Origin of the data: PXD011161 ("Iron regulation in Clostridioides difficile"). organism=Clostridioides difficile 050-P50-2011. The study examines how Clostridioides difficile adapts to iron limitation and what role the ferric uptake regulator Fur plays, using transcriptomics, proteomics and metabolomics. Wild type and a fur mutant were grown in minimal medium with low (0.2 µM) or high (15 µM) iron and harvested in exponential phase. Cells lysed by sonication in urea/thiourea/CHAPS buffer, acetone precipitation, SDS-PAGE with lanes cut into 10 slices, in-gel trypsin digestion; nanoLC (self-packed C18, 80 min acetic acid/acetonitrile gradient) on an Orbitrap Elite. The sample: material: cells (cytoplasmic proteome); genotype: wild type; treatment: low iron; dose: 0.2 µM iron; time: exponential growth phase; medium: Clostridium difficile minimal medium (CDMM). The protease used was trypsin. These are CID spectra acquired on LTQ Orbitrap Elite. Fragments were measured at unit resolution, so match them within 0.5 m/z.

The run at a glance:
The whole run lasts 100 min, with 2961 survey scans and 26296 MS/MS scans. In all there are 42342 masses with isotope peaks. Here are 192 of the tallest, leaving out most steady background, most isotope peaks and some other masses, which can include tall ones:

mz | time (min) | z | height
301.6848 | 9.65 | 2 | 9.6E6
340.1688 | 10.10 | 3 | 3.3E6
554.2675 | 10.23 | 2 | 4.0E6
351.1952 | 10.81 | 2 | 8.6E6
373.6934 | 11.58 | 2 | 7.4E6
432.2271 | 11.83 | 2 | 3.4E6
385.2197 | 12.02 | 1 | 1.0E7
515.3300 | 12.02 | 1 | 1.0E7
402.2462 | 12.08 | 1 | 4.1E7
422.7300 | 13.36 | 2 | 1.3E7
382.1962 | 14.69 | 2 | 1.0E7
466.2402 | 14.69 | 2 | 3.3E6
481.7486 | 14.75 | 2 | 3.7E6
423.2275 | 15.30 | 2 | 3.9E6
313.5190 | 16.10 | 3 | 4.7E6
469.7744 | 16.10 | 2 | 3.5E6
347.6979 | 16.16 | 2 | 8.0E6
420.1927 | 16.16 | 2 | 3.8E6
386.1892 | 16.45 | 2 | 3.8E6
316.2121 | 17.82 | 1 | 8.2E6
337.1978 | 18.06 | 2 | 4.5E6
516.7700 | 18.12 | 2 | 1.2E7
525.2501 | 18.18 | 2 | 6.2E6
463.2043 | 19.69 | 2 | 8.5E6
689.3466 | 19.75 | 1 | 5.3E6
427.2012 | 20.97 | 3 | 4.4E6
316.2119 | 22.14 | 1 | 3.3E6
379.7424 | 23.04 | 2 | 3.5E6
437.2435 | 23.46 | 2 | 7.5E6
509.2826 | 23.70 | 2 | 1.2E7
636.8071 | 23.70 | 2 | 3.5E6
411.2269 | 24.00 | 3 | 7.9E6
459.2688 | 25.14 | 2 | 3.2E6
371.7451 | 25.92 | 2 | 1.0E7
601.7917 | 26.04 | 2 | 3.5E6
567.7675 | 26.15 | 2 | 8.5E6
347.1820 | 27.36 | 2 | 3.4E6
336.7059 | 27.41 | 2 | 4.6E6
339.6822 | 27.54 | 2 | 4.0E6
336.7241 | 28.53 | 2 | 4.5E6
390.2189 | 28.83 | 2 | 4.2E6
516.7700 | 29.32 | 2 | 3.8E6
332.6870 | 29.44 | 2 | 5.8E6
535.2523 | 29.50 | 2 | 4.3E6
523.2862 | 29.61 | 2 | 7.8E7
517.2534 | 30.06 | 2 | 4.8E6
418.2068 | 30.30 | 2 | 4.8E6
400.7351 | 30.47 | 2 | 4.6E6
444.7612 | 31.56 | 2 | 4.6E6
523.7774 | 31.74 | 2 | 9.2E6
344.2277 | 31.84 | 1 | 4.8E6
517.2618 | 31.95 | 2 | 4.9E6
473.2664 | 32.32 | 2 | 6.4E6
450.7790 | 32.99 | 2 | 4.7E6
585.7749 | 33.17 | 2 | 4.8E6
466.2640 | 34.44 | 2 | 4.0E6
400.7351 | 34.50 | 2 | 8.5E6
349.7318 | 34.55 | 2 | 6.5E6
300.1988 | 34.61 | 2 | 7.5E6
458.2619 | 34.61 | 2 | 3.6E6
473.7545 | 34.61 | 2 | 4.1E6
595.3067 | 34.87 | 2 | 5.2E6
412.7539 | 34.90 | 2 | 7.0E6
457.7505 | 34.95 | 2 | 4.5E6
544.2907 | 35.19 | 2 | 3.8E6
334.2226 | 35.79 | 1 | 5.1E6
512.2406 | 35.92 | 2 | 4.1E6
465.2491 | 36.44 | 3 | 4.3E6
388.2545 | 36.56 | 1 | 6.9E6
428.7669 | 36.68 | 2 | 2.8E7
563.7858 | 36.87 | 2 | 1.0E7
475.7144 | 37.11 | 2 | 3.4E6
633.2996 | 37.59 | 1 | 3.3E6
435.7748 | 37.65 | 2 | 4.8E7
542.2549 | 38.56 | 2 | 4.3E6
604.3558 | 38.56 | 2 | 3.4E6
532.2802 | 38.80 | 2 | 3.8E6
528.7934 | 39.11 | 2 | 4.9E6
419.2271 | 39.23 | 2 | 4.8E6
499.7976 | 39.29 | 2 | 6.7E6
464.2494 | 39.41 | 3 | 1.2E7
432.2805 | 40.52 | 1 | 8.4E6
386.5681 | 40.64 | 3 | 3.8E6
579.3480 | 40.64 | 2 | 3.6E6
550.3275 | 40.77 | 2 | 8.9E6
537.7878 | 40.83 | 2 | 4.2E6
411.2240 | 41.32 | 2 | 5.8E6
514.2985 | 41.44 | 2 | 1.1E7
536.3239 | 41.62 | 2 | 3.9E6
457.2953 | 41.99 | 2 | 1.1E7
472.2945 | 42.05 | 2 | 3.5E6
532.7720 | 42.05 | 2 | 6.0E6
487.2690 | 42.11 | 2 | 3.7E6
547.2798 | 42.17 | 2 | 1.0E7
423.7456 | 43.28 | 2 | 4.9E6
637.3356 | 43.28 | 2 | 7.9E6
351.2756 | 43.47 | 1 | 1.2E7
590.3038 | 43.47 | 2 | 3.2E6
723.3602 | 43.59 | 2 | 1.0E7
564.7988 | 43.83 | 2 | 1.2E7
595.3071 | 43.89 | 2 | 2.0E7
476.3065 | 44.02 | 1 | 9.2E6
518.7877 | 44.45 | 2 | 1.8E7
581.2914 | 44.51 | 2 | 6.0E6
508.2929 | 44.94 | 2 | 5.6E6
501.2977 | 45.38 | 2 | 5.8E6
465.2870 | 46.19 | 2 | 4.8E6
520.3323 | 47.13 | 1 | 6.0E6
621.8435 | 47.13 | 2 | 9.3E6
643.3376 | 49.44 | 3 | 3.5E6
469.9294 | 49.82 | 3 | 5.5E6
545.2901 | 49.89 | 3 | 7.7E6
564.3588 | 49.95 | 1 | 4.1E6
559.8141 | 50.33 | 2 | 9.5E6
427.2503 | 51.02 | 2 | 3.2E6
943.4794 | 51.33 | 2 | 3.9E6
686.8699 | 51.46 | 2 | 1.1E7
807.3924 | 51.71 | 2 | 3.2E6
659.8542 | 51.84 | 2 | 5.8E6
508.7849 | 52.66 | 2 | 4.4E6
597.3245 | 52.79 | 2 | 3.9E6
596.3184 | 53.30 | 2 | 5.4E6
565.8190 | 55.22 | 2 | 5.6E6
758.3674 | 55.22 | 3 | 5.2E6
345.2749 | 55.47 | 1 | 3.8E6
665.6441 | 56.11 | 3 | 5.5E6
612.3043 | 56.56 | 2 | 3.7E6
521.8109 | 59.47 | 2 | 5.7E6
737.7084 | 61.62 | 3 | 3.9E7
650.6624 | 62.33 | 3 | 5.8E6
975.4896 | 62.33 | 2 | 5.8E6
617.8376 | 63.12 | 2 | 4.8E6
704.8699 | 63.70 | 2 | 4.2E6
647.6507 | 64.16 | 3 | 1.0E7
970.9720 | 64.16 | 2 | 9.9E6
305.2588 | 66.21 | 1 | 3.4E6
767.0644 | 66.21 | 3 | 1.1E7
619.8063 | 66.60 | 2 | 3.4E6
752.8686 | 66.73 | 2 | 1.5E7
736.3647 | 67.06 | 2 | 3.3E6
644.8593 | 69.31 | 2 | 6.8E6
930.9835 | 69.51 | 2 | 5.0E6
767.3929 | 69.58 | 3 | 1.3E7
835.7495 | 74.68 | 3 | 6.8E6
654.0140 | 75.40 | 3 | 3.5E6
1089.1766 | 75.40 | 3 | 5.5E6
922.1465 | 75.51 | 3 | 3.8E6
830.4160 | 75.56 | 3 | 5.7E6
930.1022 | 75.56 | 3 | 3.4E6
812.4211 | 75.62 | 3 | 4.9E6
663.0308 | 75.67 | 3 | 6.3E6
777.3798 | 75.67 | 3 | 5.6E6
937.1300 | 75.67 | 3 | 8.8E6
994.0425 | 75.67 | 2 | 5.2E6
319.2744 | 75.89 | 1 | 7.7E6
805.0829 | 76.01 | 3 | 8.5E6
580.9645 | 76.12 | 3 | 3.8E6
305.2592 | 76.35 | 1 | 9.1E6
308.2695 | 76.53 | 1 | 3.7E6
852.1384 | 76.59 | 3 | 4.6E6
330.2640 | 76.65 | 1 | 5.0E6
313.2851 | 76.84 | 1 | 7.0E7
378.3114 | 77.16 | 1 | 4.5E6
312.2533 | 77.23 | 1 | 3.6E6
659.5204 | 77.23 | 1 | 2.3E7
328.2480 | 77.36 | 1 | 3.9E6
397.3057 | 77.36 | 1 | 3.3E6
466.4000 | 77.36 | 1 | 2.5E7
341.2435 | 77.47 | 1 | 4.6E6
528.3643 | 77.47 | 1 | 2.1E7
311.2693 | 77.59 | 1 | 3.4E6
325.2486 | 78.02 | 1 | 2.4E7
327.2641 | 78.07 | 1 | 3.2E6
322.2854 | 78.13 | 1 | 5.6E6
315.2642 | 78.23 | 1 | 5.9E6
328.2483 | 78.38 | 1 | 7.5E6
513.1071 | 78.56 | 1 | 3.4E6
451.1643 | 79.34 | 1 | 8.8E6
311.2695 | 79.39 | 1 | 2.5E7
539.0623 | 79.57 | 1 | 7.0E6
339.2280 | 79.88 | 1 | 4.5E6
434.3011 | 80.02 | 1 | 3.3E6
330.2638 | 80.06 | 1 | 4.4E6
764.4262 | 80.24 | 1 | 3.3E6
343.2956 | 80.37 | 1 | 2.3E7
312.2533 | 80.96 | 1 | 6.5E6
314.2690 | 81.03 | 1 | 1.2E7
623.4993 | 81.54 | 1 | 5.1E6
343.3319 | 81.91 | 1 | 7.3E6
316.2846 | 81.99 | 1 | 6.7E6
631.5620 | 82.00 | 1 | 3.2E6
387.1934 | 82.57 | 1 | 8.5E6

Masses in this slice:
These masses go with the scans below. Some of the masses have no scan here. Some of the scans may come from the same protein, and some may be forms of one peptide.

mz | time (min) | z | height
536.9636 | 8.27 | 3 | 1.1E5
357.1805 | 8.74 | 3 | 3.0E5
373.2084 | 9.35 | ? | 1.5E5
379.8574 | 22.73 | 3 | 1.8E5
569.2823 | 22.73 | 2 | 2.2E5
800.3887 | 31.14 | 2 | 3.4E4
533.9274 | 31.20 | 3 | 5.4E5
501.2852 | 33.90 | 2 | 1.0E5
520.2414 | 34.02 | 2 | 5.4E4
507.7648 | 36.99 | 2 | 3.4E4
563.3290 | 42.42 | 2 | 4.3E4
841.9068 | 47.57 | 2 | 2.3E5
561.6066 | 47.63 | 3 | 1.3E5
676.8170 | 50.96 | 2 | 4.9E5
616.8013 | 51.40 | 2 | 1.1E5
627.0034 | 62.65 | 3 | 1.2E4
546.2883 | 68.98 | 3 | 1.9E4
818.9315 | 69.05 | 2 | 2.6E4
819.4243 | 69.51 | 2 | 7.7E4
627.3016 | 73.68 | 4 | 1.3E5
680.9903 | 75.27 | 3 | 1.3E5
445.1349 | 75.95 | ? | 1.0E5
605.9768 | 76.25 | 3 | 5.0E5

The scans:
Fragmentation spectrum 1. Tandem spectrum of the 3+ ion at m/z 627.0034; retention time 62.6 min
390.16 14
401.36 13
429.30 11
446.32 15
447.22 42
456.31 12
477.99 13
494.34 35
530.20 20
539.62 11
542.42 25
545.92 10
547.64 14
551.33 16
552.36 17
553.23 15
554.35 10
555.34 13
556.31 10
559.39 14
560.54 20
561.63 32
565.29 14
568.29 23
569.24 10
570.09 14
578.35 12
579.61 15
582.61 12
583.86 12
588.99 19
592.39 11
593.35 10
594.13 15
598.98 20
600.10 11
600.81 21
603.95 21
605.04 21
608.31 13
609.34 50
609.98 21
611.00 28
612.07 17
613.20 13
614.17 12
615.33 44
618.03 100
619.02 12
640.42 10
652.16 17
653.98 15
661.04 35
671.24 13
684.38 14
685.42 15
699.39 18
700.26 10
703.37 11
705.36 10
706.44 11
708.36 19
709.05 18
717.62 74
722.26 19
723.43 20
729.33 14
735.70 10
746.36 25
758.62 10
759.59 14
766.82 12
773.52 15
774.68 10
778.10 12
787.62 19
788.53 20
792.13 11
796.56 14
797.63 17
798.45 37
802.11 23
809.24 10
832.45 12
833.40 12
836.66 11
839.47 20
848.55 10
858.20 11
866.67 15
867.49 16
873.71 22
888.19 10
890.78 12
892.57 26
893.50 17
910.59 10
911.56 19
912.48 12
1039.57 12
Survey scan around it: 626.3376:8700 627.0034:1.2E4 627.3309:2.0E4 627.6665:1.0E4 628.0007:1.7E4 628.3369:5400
Peak identities: y5 (446.32), y7 (722.26), y9 (892.57), y9^2 (447.22), b4 (401.36), b10^2 (494.34), b12^2 (579.61), b14^2 (717.62), y6 or b6 (559.39), y13^2 or b13^2 (661.04), y9 13C (893.50)
Peptide call: NKGTSASELVGLYLGNGAK
How sure: 0.30
Other contenders: another sequence or form (confidence 0.70)
From: Carbon starvation protein A (yjiY, A0A9X8EVZ5), if the peptide is right

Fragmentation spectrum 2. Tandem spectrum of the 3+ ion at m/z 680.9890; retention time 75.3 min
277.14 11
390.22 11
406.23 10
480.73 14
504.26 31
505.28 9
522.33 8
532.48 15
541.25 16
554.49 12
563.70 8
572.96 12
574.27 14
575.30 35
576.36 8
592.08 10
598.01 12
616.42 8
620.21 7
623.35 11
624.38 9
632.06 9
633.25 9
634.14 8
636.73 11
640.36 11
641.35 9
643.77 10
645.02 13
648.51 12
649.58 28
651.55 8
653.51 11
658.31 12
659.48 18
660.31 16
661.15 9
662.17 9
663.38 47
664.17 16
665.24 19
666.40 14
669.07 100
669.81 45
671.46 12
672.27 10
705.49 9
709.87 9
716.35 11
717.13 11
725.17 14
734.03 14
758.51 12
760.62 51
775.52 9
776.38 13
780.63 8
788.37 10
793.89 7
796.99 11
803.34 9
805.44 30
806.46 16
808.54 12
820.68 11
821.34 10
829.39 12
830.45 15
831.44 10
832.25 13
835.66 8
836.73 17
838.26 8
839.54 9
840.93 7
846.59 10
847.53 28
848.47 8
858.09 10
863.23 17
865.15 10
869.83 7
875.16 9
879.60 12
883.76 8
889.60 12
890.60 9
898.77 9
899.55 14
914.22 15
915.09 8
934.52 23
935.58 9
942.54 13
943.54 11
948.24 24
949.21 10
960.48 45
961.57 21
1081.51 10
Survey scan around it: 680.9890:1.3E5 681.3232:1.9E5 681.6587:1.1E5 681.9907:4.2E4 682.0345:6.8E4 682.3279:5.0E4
Peak identities: y3 (390.22), y4 (504.26), y5 (575.30), y7 (805.44), y8 (934.52), y9 (1081.51), y9^2 (541.25), y10^2 (598.01), y12^2 (669.07), y15^2 (846.59), b7 (776.38), b8 (847.53), b9 (960.48), b10^2 (554.49), b13^2 (734.03), y6-H2O (658.31), y7-NH3 (788.37), b5-H2O (574.27), b8-H2O (829.39), b8-NH3 (830.45), b14-H2O^2 (760.62), y4 13C (505.28), y5 13C (576.36), y7 13C (806.46), b8-NH3 13C (831.44), b8 13C (848.47), y8 13C (935.58), b9 13C (961.57)
Peptide call: EGYNQIAAIFEETANNEK
How sure: 0.99
From: Rubrerythrin (rbr, Q18A24)

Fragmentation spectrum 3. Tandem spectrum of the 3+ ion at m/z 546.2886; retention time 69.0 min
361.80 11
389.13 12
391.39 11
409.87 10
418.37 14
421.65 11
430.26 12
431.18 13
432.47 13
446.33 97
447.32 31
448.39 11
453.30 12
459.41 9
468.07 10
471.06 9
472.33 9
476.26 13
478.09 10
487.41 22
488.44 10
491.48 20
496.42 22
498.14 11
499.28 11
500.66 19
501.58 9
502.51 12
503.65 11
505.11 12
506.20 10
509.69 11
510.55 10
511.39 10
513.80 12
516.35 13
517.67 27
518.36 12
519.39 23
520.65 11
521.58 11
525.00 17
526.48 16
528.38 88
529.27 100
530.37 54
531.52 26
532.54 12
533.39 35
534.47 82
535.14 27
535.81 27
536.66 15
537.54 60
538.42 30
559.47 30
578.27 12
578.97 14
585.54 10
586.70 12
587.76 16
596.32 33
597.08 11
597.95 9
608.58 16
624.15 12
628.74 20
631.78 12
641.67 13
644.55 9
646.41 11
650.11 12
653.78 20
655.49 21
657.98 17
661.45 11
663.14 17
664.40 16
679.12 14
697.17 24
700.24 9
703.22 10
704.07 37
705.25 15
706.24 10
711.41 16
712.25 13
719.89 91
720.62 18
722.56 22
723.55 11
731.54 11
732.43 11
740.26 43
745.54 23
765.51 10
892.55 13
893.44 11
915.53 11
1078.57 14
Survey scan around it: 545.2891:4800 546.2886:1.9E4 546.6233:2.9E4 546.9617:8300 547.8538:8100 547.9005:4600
Peak identities: y5 (446.33), y6 (559.47), y7 (722.56), y8^2 (418.37), y9 (892.55), y10^2 (496.42), y15^2 (740.26), b6 (533.39), b7 (646.41), b8 (745.54), b10 (915.53), b12^2 (596.32), y5 13C (447.32), y7 13C (723.55)
Peptide call: GTSASELVGLYLGNGAK
How sure: 0.99
From: Carbon starvation protein A (yjiY, A0A9X8EVZ5)

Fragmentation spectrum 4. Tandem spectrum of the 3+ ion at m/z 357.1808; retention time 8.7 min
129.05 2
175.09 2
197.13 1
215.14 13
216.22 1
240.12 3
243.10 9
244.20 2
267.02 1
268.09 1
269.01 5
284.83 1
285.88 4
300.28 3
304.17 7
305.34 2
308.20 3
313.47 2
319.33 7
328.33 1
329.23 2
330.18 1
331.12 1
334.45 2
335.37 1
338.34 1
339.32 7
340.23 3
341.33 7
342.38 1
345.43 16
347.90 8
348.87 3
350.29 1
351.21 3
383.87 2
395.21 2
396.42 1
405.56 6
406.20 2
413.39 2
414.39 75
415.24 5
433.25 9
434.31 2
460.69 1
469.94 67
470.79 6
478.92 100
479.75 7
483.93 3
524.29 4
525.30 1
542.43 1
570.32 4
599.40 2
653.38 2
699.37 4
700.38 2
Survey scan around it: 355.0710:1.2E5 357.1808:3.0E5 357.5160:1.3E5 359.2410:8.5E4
Peak identities: y2 (304.17), y3 (433.25), y4 (570.32), y4^2 (285.88), y5 (699.37), y6^2 (414.39), y7^2 (478.92), b2 (243.10), b5^2 (319.33), b6^2 (383.87), y7-H2O^2 (469.94), a2 (215.14), y3 13C (434.31), y5 13C (700.38)
Peptide call: IEKEHEER
How sure: 0.99
From: Rubrerythrin (rbr, Q18A24)

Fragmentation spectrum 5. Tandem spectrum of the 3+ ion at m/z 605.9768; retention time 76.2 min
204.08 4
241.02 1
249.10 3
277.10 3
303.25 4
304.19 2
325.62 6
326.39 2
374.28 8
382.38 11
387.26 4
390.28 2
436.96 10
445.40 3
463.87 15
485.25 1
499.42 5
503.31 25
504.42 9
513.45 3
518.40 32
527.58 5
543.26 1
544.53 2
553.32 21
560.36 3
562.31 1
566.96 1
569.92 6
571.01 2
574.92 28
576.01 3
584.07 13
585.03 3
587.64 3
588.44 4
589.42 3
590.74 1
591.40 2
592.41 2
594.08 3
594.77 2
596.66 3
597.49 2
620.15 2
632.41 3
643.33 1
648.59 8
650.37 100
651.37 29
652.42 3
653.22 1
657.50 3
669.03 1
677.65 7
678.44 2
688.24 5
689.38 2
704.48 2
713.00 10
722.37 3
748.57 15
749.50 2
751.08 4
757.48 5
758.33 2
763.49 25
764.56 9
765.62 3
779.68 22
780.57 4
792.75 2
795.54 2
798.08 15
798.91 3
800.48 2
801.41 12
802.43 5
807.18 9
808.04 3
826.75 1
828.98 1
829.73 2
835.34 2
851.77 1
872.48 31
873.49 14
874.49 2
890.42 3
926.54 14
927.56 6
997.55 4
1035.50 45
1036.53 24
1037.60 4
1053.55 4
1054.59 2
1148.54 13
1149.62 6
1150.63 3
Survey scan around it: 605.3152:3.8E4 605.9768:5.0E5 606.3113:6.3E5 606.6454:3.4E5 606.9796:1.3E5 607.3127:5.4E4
Peak identities: y2 (204.08), y3 (303.25), y4 (374.28), y5 (503.31), y6 (650.37), y7 (763.49), y7^2 (382.38), y8 (926.54), y8^2 (463.87), y9 (997.55), y9^2 (499.42), y13^2 (751.08), y14^2 (779.68), b8 (890.42), b9 (1053.55), b10^2 (584.07), b11^2 (657.50), b13^2 (757.48), b14^2 (807.18), y6-H2O (632.41), b7-H2O (801.41), b8-H2O (872.48), b8-H2O^2 (436.96), b9-H2O (1035.50), b9-H2O^2 (518.40), b10-H2O (1148.54), b10-H2O^2 (574.92), b11-H2O^2 (648.59), b12-H2O^2 (713.00), b13-H2O^2 (748.57), b14-H2O^2 (798.08), y5 13C (504.42), y6 13C (651.37), y7 13C (764.56), b8-H2O 13C (873.49), y8 13C (927.56), b9-H2O 13C (1036.53), b9 13C (1054.59)
Peptide call: EEGFDKIAYLFEAVGK
How sure: 0.99
From: Rubrerythrin (rbr, Q18A24)

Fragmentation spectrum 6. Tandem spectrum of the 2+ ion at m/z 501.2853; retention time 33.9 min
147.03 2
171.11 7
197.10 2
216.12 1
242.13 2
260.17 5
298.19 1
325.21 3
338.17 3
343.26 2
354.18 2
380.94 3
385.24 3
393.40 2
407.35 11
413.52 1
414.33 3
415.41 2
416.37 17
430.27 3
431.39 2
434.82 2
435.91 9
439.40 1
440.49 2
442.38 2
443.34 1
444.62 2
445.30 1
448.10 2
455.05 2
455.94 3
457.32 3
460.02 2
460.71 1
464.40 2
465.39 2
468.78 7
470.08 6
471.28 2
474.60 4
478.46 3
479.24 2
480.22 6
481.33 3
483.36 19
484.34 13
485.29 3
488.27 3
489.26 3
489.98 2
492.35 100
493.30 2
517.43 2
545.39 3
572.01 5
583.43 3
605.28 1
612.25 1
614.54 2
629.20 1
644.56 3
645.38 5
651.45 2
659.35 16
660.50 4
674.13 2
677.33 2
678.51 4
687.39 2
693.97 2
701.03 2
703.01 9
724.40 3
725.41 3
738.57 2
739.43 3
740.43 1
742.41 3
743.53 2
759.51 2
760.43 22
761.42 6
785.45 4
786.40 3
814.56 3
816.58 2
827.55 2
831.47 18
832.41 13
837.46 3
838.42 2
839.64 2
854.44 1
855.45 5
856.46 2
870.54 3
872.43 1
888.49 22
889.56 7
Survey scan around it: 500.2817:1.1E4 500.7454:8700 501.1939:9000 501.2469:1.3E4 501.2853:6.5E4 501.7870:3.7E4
Peak identities: y1 (147.03), y2 (260.17), y4 (430.27), y5 (545.39), y6 (659.35), y7 (760.43), y8 (831.47), y8^2 (416.37), y9 (888.49), b2 (171.11), b3 (242.13), b5 (457.32), b9 (855.45), y8-H2O^2 (407.35), y9-H2O (870.54), y9-H2O^2 (435.91), b4-H2O (325.21), b8-H2O (724.40), b8-NH3 (725.41), b9-H2O (837.46), p-H2O^2 (492.35), y6 13C (660.50), y7 13C (761.42), b9 13C (856.46), y9 13C (889.56)
Peptide call: LGATNDGIIK
How sure: 0.99
From: Xanthine dehydrogenase subunit XdhD,molybdopterin-binding (XdhD, A0AB74R0K9)

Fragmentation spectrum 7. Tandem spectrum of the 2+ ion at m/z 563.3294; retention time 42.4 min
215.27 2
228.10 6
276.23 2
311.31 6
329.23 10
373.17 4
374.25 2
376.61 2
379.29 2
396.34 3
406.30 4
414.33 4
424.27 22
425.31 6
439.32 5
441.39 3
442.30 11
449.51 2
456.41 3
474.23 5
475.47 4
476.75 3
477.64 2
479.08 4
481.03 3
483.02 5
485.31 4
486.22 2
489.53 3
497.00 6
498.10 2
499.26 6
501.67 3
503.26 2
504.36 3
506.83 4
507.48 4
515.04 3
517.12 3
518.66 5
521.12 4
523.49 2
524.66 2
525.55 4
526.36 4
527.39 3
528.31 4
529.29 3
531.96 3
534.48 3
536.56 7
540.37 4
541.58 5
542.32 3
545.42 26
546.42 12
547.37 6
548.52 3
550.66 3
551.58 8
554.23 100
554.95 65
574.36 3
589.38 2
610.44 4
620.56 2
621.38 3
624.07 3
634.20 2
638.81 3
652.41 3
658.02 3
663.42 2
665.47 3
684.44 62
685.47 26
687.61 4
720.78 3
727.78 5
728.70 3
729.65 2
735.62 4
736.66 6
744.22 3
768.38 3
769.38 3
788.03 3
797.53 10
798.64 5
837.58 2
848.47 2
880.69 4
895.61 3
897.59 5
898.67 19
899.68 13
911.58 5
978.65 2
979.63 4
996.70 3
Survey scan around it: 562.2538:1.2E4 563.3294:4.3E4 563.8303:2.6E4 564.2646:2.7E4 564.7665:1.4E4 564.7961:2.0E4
Peak identities: y2 (276.23), y3 (373.17), y4 (474.23), y6 (684.44), y7 (797.53), y8 (898.67), b2 (228.10), b3 (329.23), b4 (442.30), b6 (652.41), b9 (979.63), b3-H2O (311.31), b4-H2O (424.27), a4 (414.33), p-H2O^2 (554.23), y6 13C (685.47), y7 13C (798.64), y8 13C (899.68)
Peptide call: INTLPITPEK
How sure: 0.99
From: Xanthine dehydrogenase subunit XdhD,molybdopterin-binding (XdhD, A0AB74R0K9)

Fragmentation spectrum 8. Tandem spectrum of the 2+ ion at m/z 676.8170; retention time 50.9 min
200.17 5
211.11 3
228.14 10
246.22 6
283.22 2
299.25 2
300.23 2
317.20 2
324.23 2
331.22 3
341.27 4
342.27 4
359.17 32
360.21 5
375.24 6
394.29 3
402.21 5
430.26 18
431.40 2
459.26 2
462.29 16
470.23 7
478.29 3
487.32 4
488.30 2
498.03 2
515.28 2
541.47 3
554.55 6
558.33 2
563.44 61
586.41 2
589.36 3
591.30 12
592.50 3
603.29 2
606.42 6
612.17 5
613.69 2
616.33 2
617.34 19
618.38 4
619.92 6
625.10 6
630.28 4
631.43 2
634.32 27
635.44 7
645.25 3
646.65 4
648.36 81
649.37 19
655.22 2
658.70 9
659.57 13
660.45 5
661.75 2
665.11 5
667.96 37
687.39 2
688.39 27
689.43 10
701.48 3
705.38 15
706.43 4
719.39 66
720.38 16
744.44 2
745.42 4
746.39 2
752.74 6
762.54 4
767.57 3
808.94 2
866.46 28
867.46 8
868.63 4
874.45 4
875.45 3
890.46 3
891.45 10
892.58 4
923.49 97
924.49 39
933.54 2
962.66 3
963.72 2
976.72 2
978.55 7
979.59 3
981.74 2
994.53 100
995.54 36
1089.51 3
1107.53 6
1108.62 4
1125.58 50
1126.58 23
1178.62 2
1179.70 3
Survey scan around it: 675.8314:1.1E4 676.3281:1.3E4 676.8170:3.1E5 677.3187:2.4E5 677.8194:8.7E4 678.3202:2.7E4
Peak identities: y2 (246.22), y3 (375.24), y4 (462.29), y5 (591.30), y6 (648.36), y7 (719.39), y8 (866.46), y9 (923.49), y10 (994.53), y11 (1125.58), y11^2 (563.44), b2 (228.14), b3 (359.17), b4 (430.26), b5 (487.32), b6 (634.32), b7 (705.38), b8 (762.54), b9 (891.45), b10 (978.55), b12 (1178.62), y6-H2O (630.28), b2-NH3 (211.11), b3-H2O (341.27), b3-NH3 (342.27), b5-NH3 (470.23), b6-H2O (616.33), b6-NH3 (617.34), b7-H2O (687.39), b7-NH3 (688.39), b8-H2O (744.44), b8-NH3 (745.42), b9-NH3 (874.45), b11-H2O (1089.51), a2 (200.17), a3 (331.22), a4 (402.21), a5 (459.26), p-H2O^2 (667.96), b4 13C (431.40), y5 13C (592.50), b6-NH3 13C (618.38), b6 13C (635.44), y6 13C (649.37), b7-NH3 13C (689.43), b7 13C (706.43), y7 13C (720.38), b8-NH3 13C (746.39), y8 13C (867.46), b9-NH3 13C (875.45), b9 13C (892.58), y9 13C (924.49), b10 13C (979.59), y10 13C (995.54), y11 13C (1126.58)
Peptide call: NLMAGFAGESEAR
How sure: 0.99
From: Rubrerythrin (rbr, Q18A24)

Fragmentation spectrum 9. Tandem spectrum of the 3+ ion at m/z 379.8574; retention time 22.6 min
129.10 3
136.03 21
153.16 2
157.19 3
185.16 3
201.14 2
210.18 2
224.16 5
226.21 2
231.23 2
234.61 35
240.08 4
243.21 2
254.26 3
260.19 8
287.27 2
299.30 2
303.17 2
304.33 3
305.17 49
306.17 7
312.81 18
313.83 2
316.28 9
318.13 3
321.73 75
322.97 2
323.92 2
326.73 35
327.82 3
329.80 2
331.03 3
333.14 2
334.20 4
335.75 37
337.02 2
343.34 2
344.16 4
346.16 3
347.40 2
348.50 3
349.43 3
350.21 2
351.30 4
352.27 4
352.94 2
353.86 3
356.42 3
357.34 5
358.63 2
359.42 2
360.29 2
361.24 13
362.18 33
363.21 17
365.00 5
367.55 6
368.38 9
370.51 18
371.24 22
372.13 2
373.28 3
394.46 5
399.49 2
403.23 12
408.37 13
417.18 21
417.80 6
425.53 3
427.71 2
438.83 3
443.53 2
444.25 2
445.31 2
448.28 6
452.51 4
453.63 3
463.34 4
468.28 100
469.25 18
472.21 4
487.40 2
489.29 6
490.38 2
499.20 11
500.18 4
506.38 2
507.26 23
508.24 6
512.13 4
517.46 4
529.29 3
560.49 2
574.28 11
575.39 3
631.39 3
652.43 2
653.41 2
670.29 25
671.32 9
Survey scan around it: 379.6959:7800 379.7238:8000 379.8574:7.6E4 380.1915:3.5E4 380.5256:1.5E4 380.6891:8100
Peak identities: y3 (305.17), y4 (468.28), y4^2 (234.61), y5 (631.39), y5^2 (316.28), b2 (243.21), b4 (507.26), b5 (670.29), b5^2 (335.75), b6^2 (417.18), b5-H2O^2 (326.73), b6-H2O^2 (408.37), immonium Y (136.03), y4 13C (469.25), b4 13C (508.24), b5 13C (671.32)
Peptide call: NKYTYYASK
How sure: 0.99
From: Rubrerythrin (rbr, Q18A24)

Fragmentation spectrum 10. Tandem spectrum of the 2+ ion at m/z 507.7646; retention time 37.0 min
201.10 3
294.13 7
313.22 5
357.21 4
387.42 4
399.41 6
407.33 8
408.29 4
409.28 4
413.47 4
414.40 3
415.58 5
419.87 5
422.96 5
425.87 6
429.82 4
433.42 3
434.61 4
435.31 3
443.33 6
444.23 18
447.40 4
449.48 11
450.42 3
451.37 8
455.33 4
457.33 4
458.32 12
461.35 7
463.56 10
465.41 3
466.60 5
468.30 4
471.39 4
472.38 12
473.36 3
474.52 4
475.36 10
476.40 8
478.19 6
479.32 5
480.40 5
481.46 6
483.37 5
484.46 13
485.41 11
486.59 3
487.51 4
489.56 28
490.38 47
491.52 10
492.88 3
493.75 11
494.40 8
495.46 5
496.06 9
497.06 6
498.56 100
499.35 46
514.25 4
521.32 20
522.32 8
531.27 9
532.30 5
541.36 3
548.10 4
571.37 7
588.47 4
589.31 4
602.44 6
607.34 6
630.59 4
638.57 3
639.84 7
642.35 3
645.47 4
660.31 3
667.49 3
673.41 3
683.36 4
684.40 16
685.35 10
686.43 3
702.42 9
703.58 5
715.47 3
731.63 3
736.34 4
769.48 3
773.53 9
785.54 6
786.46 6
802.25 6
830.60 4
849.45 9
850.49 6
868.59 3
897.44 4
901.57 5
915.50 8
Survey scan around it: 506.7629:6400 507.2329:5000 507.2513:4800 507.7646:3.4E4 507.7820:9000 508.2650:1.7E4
Peak identities: y3 (458.32), y4 (571.37), b4 (444.23), b7 (868.59), b3-NH3 (313.22), a2 (201.10), p-H2O^2 (498.56)
Peptide call: NNTNLDK[Crotonyl]K
How sure: 0.65
Other contenders: another sequence or form (confidence 0.35)
From: DeoR family transcriptional regulator (glpR_3, A0A381KLX2), if the peptide is right

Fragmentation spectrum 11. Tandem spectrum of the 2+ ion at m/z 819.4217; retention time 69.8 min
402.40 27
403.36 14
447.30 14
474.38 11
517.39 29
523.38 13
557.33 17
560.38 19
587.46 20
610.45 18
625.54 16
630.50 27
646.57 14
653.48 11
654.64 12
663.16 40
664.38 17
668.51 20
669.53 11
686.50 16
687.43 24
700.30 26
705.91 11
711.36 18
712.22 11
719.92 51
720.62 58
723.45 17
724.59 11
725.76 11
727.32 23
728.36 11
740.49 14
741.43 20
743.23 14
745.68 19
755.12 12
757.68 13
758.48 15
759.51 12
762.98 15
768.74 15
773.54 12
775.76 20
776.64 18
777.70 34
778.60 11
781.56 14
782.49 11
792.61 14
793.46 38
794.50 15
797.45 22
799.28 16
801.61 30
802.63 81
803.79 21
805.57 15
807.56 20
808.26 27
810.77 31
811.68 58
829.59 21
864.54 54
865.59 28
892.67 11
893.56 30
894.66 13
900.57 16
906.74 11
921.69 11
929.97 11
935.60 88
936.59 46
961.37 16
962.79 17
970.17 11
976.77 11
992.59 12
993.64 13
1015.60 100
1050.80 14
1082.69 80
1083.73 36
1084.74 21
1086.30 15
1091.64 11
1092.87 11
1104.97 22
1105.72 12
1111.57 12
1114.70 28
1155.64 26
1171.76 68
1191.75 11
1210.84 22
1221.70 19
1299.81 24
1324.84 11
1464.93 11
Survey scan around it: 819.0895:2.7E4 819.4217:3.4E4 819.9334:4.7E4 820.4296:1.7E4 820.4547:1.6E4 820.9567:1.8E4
Peak identities: y5 (447.30), y6 (560.38), y7 (723.45), y9 (893.56), y10 (992.59), y11 (1105.72), y15^2 (740.49), b9 (802.63), b12 (1191.75), b8-H2O (727.32), p-H2O^2 (810.77), b8-H2O 13C (728.36), b9 13C (803.79), y9 13C (894.66)
Peptide call: GTSASELVGLYLGN[Deamidated]GAK
How sure: 0.35
Other contenders: another sequence or form (confidence 0.65)
From: Carbon starvation protein A (yjiY, A0A9X8EVZ5), if the peptide is right

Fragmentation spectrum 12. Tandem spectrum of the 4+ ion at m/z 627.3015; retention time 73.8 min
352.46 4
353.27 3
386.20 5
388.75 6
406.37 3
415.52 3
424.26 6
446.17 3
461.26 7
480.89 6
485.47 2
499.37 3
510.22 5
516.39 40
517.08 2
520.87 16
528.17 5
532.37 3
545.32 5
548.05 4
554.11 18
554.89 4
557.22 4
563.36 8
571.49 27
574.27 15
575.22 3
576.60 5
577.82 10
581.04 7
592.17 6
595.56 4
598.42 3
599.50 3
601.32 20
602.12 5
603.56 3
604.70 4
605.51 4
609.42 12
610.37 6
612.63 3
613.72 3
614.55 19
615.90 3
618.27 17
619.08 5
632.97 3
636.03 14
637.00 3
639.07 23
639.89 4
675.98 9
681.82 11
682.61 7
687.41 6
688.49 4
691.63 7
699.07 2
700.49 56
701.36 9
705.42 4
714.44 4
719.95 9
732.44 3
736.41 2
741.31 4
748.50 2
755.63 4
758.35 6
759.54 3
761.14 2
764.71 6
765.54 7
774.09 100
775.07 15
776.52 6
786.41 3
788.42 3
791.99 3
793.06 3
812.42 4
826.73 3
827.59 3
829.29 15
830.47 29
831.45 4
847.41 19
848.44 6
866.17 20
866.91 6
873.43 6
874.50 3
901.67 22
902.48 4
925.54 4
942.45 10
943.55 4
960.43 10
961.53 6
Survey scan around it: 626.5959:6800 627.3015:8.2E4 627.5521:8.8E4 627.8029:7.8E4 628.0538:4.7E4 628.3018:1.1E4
Compared with scan 2, this peptide measures about 465.23 Da heavier. Recurring here: that scan's b8 and b9. Moved by the same mass, divided by the ion's charge: scan 2's y9^2 to 774.09 (y13^2 here), y12^2 to 901.67 (y16^2 here).
Peak identities: y6 (741.31), y9^2 (520.87), y10^2 (571.49), y11^2 (636.03), y12^2 (700.49), y13^2 (774.09), y13^3 (516.39), y15^2 (866.17), y15^3 (577.82), y16^2 (901.67), y17^3 (639.07), y18^3 (681.82), y19^3 (719.95), b5 (592.17), b6 (705.42), b8 (847.41), b9 (960.43), b5-H2O (574.27), b8-H2O (829.29), b9-H2O (942.45), y14^2 or b8-NH3 (830.47), b8 13C (848.44), b9 13C (961.53)
Peptide call: EGYNQIAAIFEETANNEKEHAK
How sure: 0.99
From: Rubrerythrin (rbr, Q18A24)

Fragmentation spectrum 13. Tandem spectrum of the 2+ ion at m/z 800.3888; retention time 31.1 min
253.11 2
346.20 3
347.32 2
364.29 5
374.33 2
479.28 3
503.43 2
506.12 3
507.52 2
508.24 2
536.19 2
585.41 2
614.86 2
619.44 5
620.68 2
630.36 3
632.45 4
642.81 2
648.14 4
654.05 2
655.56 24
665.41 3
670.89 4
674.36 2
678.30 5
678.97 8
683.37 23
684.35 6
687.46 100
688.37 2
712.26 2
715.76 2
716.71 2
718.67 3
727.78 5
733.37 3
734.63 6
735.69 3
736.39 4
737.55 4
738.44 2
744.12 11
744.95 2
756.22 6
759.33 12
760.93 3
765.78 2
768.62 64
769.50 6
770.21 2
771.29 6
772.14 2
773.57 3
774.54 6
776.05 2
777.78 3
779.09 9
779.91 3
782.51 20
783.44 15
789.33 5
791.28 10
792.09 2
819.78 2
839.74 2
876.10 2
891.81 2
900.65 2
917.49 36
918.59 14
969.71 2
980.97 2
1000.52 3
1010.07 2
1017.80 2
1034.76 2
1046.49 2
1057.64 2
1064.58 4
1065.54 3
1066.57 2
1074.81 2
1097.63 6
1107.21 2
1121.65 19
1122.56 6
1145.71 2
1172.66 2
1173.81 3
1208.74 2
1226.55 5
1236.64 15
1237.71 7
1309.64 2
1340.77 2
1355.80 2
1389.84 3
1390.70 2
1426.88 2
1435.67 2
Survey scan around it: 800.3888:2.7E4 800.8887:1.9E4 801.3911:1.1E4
Peak identities: y3 (374.33), y4 (503.43), y5 (632.45), y6 (733.37), y8 (917.49), y9 (1064.58), y10 (1121.65), y11 (1236.64), y12^2 (687.46), y13^2 (744.12), b3 (364.29), b4 (479.28), b6 (683.37), b10 (1097.63), b11 (1226.55), b6-H2O (665.41), p-H2O^2 (791.28), b6 13C (684.35), y8 13C (918.59), y9 13C (1065.54), y10 13C (1122.56), y11 13C (1237.71)
Peptide call: LLHDGM[Oxidation]PSTEENLK
How sure: 0.99
From: Rubrerythrin (rbr, Q18A24)

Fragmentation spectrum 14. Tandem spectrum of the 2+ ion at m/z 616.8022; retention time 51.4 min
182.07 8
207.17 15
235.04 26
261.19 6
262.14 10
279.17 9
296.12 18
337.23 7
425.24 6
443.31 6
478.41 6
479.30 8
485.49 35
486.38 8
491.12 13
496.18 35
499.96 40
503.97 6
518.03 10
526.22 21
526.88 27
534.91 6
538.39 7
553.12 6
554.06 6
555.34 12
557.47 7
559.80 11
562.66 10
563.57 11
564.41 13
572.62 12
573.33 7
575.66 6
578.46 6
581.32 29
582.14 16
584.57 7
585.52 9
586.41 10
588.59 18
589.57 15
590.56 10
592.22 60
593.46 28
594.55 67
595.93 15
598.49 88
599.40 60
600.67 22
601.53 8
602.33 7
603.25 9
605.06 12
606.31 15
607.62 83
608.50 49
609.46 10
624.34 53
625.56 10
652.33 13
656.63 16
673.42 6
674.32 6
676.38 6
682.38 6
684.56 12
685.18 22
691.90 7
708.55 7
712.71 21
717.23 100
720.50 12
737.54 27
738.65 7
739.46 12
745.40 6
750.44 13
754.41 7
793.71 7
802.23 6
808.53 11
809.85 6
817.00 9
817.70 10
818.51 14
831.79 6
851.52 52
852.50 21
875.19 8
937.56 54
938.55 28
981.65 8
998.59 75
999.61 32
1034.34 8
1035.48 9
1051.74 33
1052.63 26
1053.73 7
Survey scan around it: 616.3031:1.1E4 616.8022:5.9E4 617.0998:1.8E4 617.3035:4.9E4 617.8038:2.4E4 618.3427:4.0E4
Peak identities: y1 (182.07), y2 (296.12), y3 (425.24), y5 (624.34), y7 (851.52), y8 (998.59), y8^2 (499.96), b2 (235.04), b7 (808.53), b8 (937.56), b9 (1051.74), y2-NH3 (279.17), y8-NH3 (981.65), a2 (207.17), y4 or b4 (496.18), y9^2 or a5 (581.32), b6-NH3 or y6-NH3 (720.50), y6 or b6 (737.54), p-H2O^2 (607.62), y7 13C (852.50), b8 13C (938.55), y8 13C (999.61), b9 13C (1052.63)
Peptide call: AYFNIKAENY
How sure: 0.99
From: Rubrerythrin (rbr, Q18A24)

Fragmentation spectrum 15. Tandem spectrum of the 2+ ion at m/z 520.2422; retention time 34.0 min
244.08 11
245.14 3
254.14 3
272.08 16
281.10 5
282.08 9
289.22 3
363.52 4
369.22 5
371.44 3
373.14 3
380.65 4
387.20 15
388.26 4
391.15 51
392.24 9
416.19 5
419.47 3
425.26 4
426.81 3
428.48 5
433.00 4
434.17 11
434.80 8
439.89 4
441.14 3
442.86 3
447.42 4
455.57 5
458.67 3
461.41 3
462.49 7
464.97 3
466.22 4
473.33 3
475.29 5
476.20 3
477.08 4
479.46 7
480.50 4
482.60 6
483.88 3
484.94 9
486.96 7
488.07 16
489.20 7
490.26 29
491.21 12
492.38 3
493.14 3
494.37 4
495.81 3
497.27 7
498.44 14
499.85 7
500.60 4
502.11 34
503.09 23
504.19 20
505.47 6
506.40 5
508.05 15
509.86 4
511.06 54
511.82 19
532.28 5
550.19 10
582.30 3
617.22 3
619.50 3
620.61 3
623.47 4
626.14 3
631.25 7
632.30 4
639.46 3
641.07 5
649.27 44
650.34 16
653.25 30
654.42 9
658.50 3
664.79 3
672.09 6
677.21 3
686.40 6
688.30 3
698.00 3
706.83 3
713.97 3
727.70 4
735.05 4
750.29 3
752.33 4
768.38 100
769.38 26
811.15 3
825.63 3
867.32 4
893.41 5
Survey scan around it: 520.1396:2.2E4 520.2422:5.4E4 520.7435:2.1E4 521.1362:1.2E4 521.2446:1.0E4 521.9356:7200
Peak identities: y3 (391.15), y4 (490.26), y5 (653.25), y6 (768.38), y7^2 (434.17), b3 (272.08), b4 (387.20), b5 (550.19), b6 (649.27), b8 (893.41), y3-H2O (373.14), y6-H2O (750.29), b3-H2O (254.14), b6-H2O (631.25), a3 (244.08), p-H2O^2 (511.06), b4 13C (388.26), y3 13C (392.24), y4 13C (491.21), b6-H2O 13C (632.30), b6 13C (650.34), y5 13C (654.42), y6 13C (769.38)
Peptide call: DGVDYVPM[Oxidation]K
How sure: 0.99
From: Carbon starvation protein A (yjiY, A0A9X8EVZ5)

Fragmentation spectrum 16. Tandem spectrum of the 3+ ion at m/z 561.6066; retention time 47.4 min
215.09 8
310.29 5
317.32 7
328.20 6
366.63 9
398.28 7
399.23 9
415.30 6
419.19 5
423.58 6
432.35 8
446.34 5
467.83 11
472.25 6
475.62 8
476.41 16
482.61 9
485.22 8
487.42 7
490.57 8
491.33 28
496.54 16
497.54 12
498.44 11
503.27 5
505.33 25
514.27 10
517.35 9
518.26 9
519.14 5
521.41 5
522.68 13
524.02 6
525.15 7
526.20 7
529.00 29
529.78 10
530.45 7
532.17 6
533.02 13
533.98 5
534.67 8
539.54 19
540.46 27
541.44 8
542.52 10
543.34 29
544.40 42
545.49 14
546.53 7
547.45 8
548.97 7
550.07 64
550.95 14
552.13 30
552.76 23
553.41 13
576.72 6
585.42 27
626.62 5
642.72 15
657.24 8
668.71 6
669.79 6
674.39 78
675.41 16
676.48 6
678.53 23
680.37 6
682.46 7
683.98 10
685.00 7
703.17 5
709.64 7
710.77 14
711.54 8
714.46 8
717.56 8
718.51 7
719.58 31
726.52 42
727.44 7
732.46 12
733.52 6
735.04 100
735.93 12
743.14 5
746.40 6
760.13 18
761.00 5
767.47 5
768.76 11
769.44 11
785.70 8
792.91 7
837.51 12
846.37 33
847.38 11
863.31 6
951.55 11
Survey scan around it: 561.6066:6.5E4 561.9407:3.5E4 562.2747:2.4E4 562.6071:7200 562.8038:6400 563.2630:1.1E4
Peak identities: y3 (317.32), y4 (432.35), y6 (674.39), y7 (837.51), y8 (951.55), y8^2 (476.41), y9^2 (550.07), y11^2 (642.72), y12^2 (678.53), y13^2 (735.04), b2 (215.09), b3 (328.20), b4 (399.23), b5 (514.27), b7 (732.46), b7^2 (366.63), b8 (846.37), b9^2 (505.33), b12^2 (683.98), b13^2 (719.58), y5-NH3 (543.34), b3-H2O (310.29), b10-H2O^2 (553.41), b6 or y10^2 (585.42), y6 13C (675.41), b7 13C (733.52), b8 13C (847.38)
Peptide call: LTIADAM[Oxidation]NYNQDAVK
How sure: 0.99
From: Carbon starvation protein A (yjiY, A0A9X8EVZ5)

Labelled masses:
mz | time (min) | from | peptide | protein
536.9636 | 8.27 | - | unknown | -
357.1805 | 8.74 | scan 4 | IEKEHEER | rbr
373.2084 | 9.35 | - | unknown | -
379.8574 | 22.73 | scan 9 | NKYTYYASK | rbr
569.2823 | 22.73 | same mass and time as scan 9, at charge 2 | NKYTYYASK | rbr
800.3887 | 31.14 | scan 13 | LLHDGM[Oxidation]PSTEENLK | rbr
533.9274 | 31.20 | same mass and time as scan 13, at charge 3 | LLHDGM[Oxidation]PSTEENLK | rbr
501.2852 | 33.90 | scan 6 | LGATNDGIIK | XdhD
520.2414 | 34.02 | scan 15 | DGVDYVPM[Oxidation]K | yjiY
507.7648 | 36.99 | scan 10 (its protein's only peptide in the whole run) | NNTNLDK[Crotonyl]K (uncertain) | DeoR family transcriptional regulator (A0A381KLX2), if the peptide is right (rests on one peptide)
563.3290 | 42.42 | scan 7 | INTLPITPEK | XdhD
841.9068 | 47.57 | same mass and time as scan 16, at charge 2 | LTIADAM[Oxidation]NYNQDAVK | yjiY
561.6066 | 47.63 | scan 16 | LTIADAM[Oxidation]NYNQDAVK | yjiY
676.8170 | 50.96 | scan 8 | NLMAGFAGESEAR | rbr
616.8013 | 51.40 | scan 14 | AYFNIKAENY | rbr
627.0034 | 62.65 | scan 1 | NKGTSASELVGLYLGNGAK (only a guess) | yjiY, if the peptide is right
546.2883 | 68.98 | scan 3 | GTSASELVGLYLGNGAK | yjiY
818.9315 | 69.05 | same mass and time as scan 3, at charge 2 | GTSASELVGLYLGNGAK | yjiY
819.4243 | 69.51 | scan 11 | GTSASELVGLYLGN[Deamidated]GAK (only a guess) | yjiY, if the peptide is right
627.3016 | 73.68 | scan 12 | EGYNQIAAIFEETANNEKEHAK | rbr
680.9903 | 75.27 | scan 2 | EGYNQIAAIFEETANNEK | rbr
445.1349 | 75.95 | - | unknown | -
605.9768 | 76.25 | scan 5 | EEGFDKIAYLFEAVGK | rbr

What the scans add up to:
- Scans 2, 4, 5, 8, 9, 12, 13 and 14: 8 peptides of Rubrerythrin (rbr, Q18A24). These scans cover residues 11-32, 36-57, 62-75, 98-121 and 169-178 of its 178 residues.
- Scans 3, 15 and 16: 3 peptides of Carbon starvation protein A (yjiY, A0A9X8EVZ5). These scans cover residues 41-49, 108-124 and 341-355 of its 473 residues. Scans 1 and 11 may belong here too.
- Scans 6 and 7: 2 peptides of Xanthine dehydrogenase subunit XdhD,molybdopterin-binding (XdhD, A0AB74R0K9). These scans cover residues 301-310 and 738-747 of its 754 residues.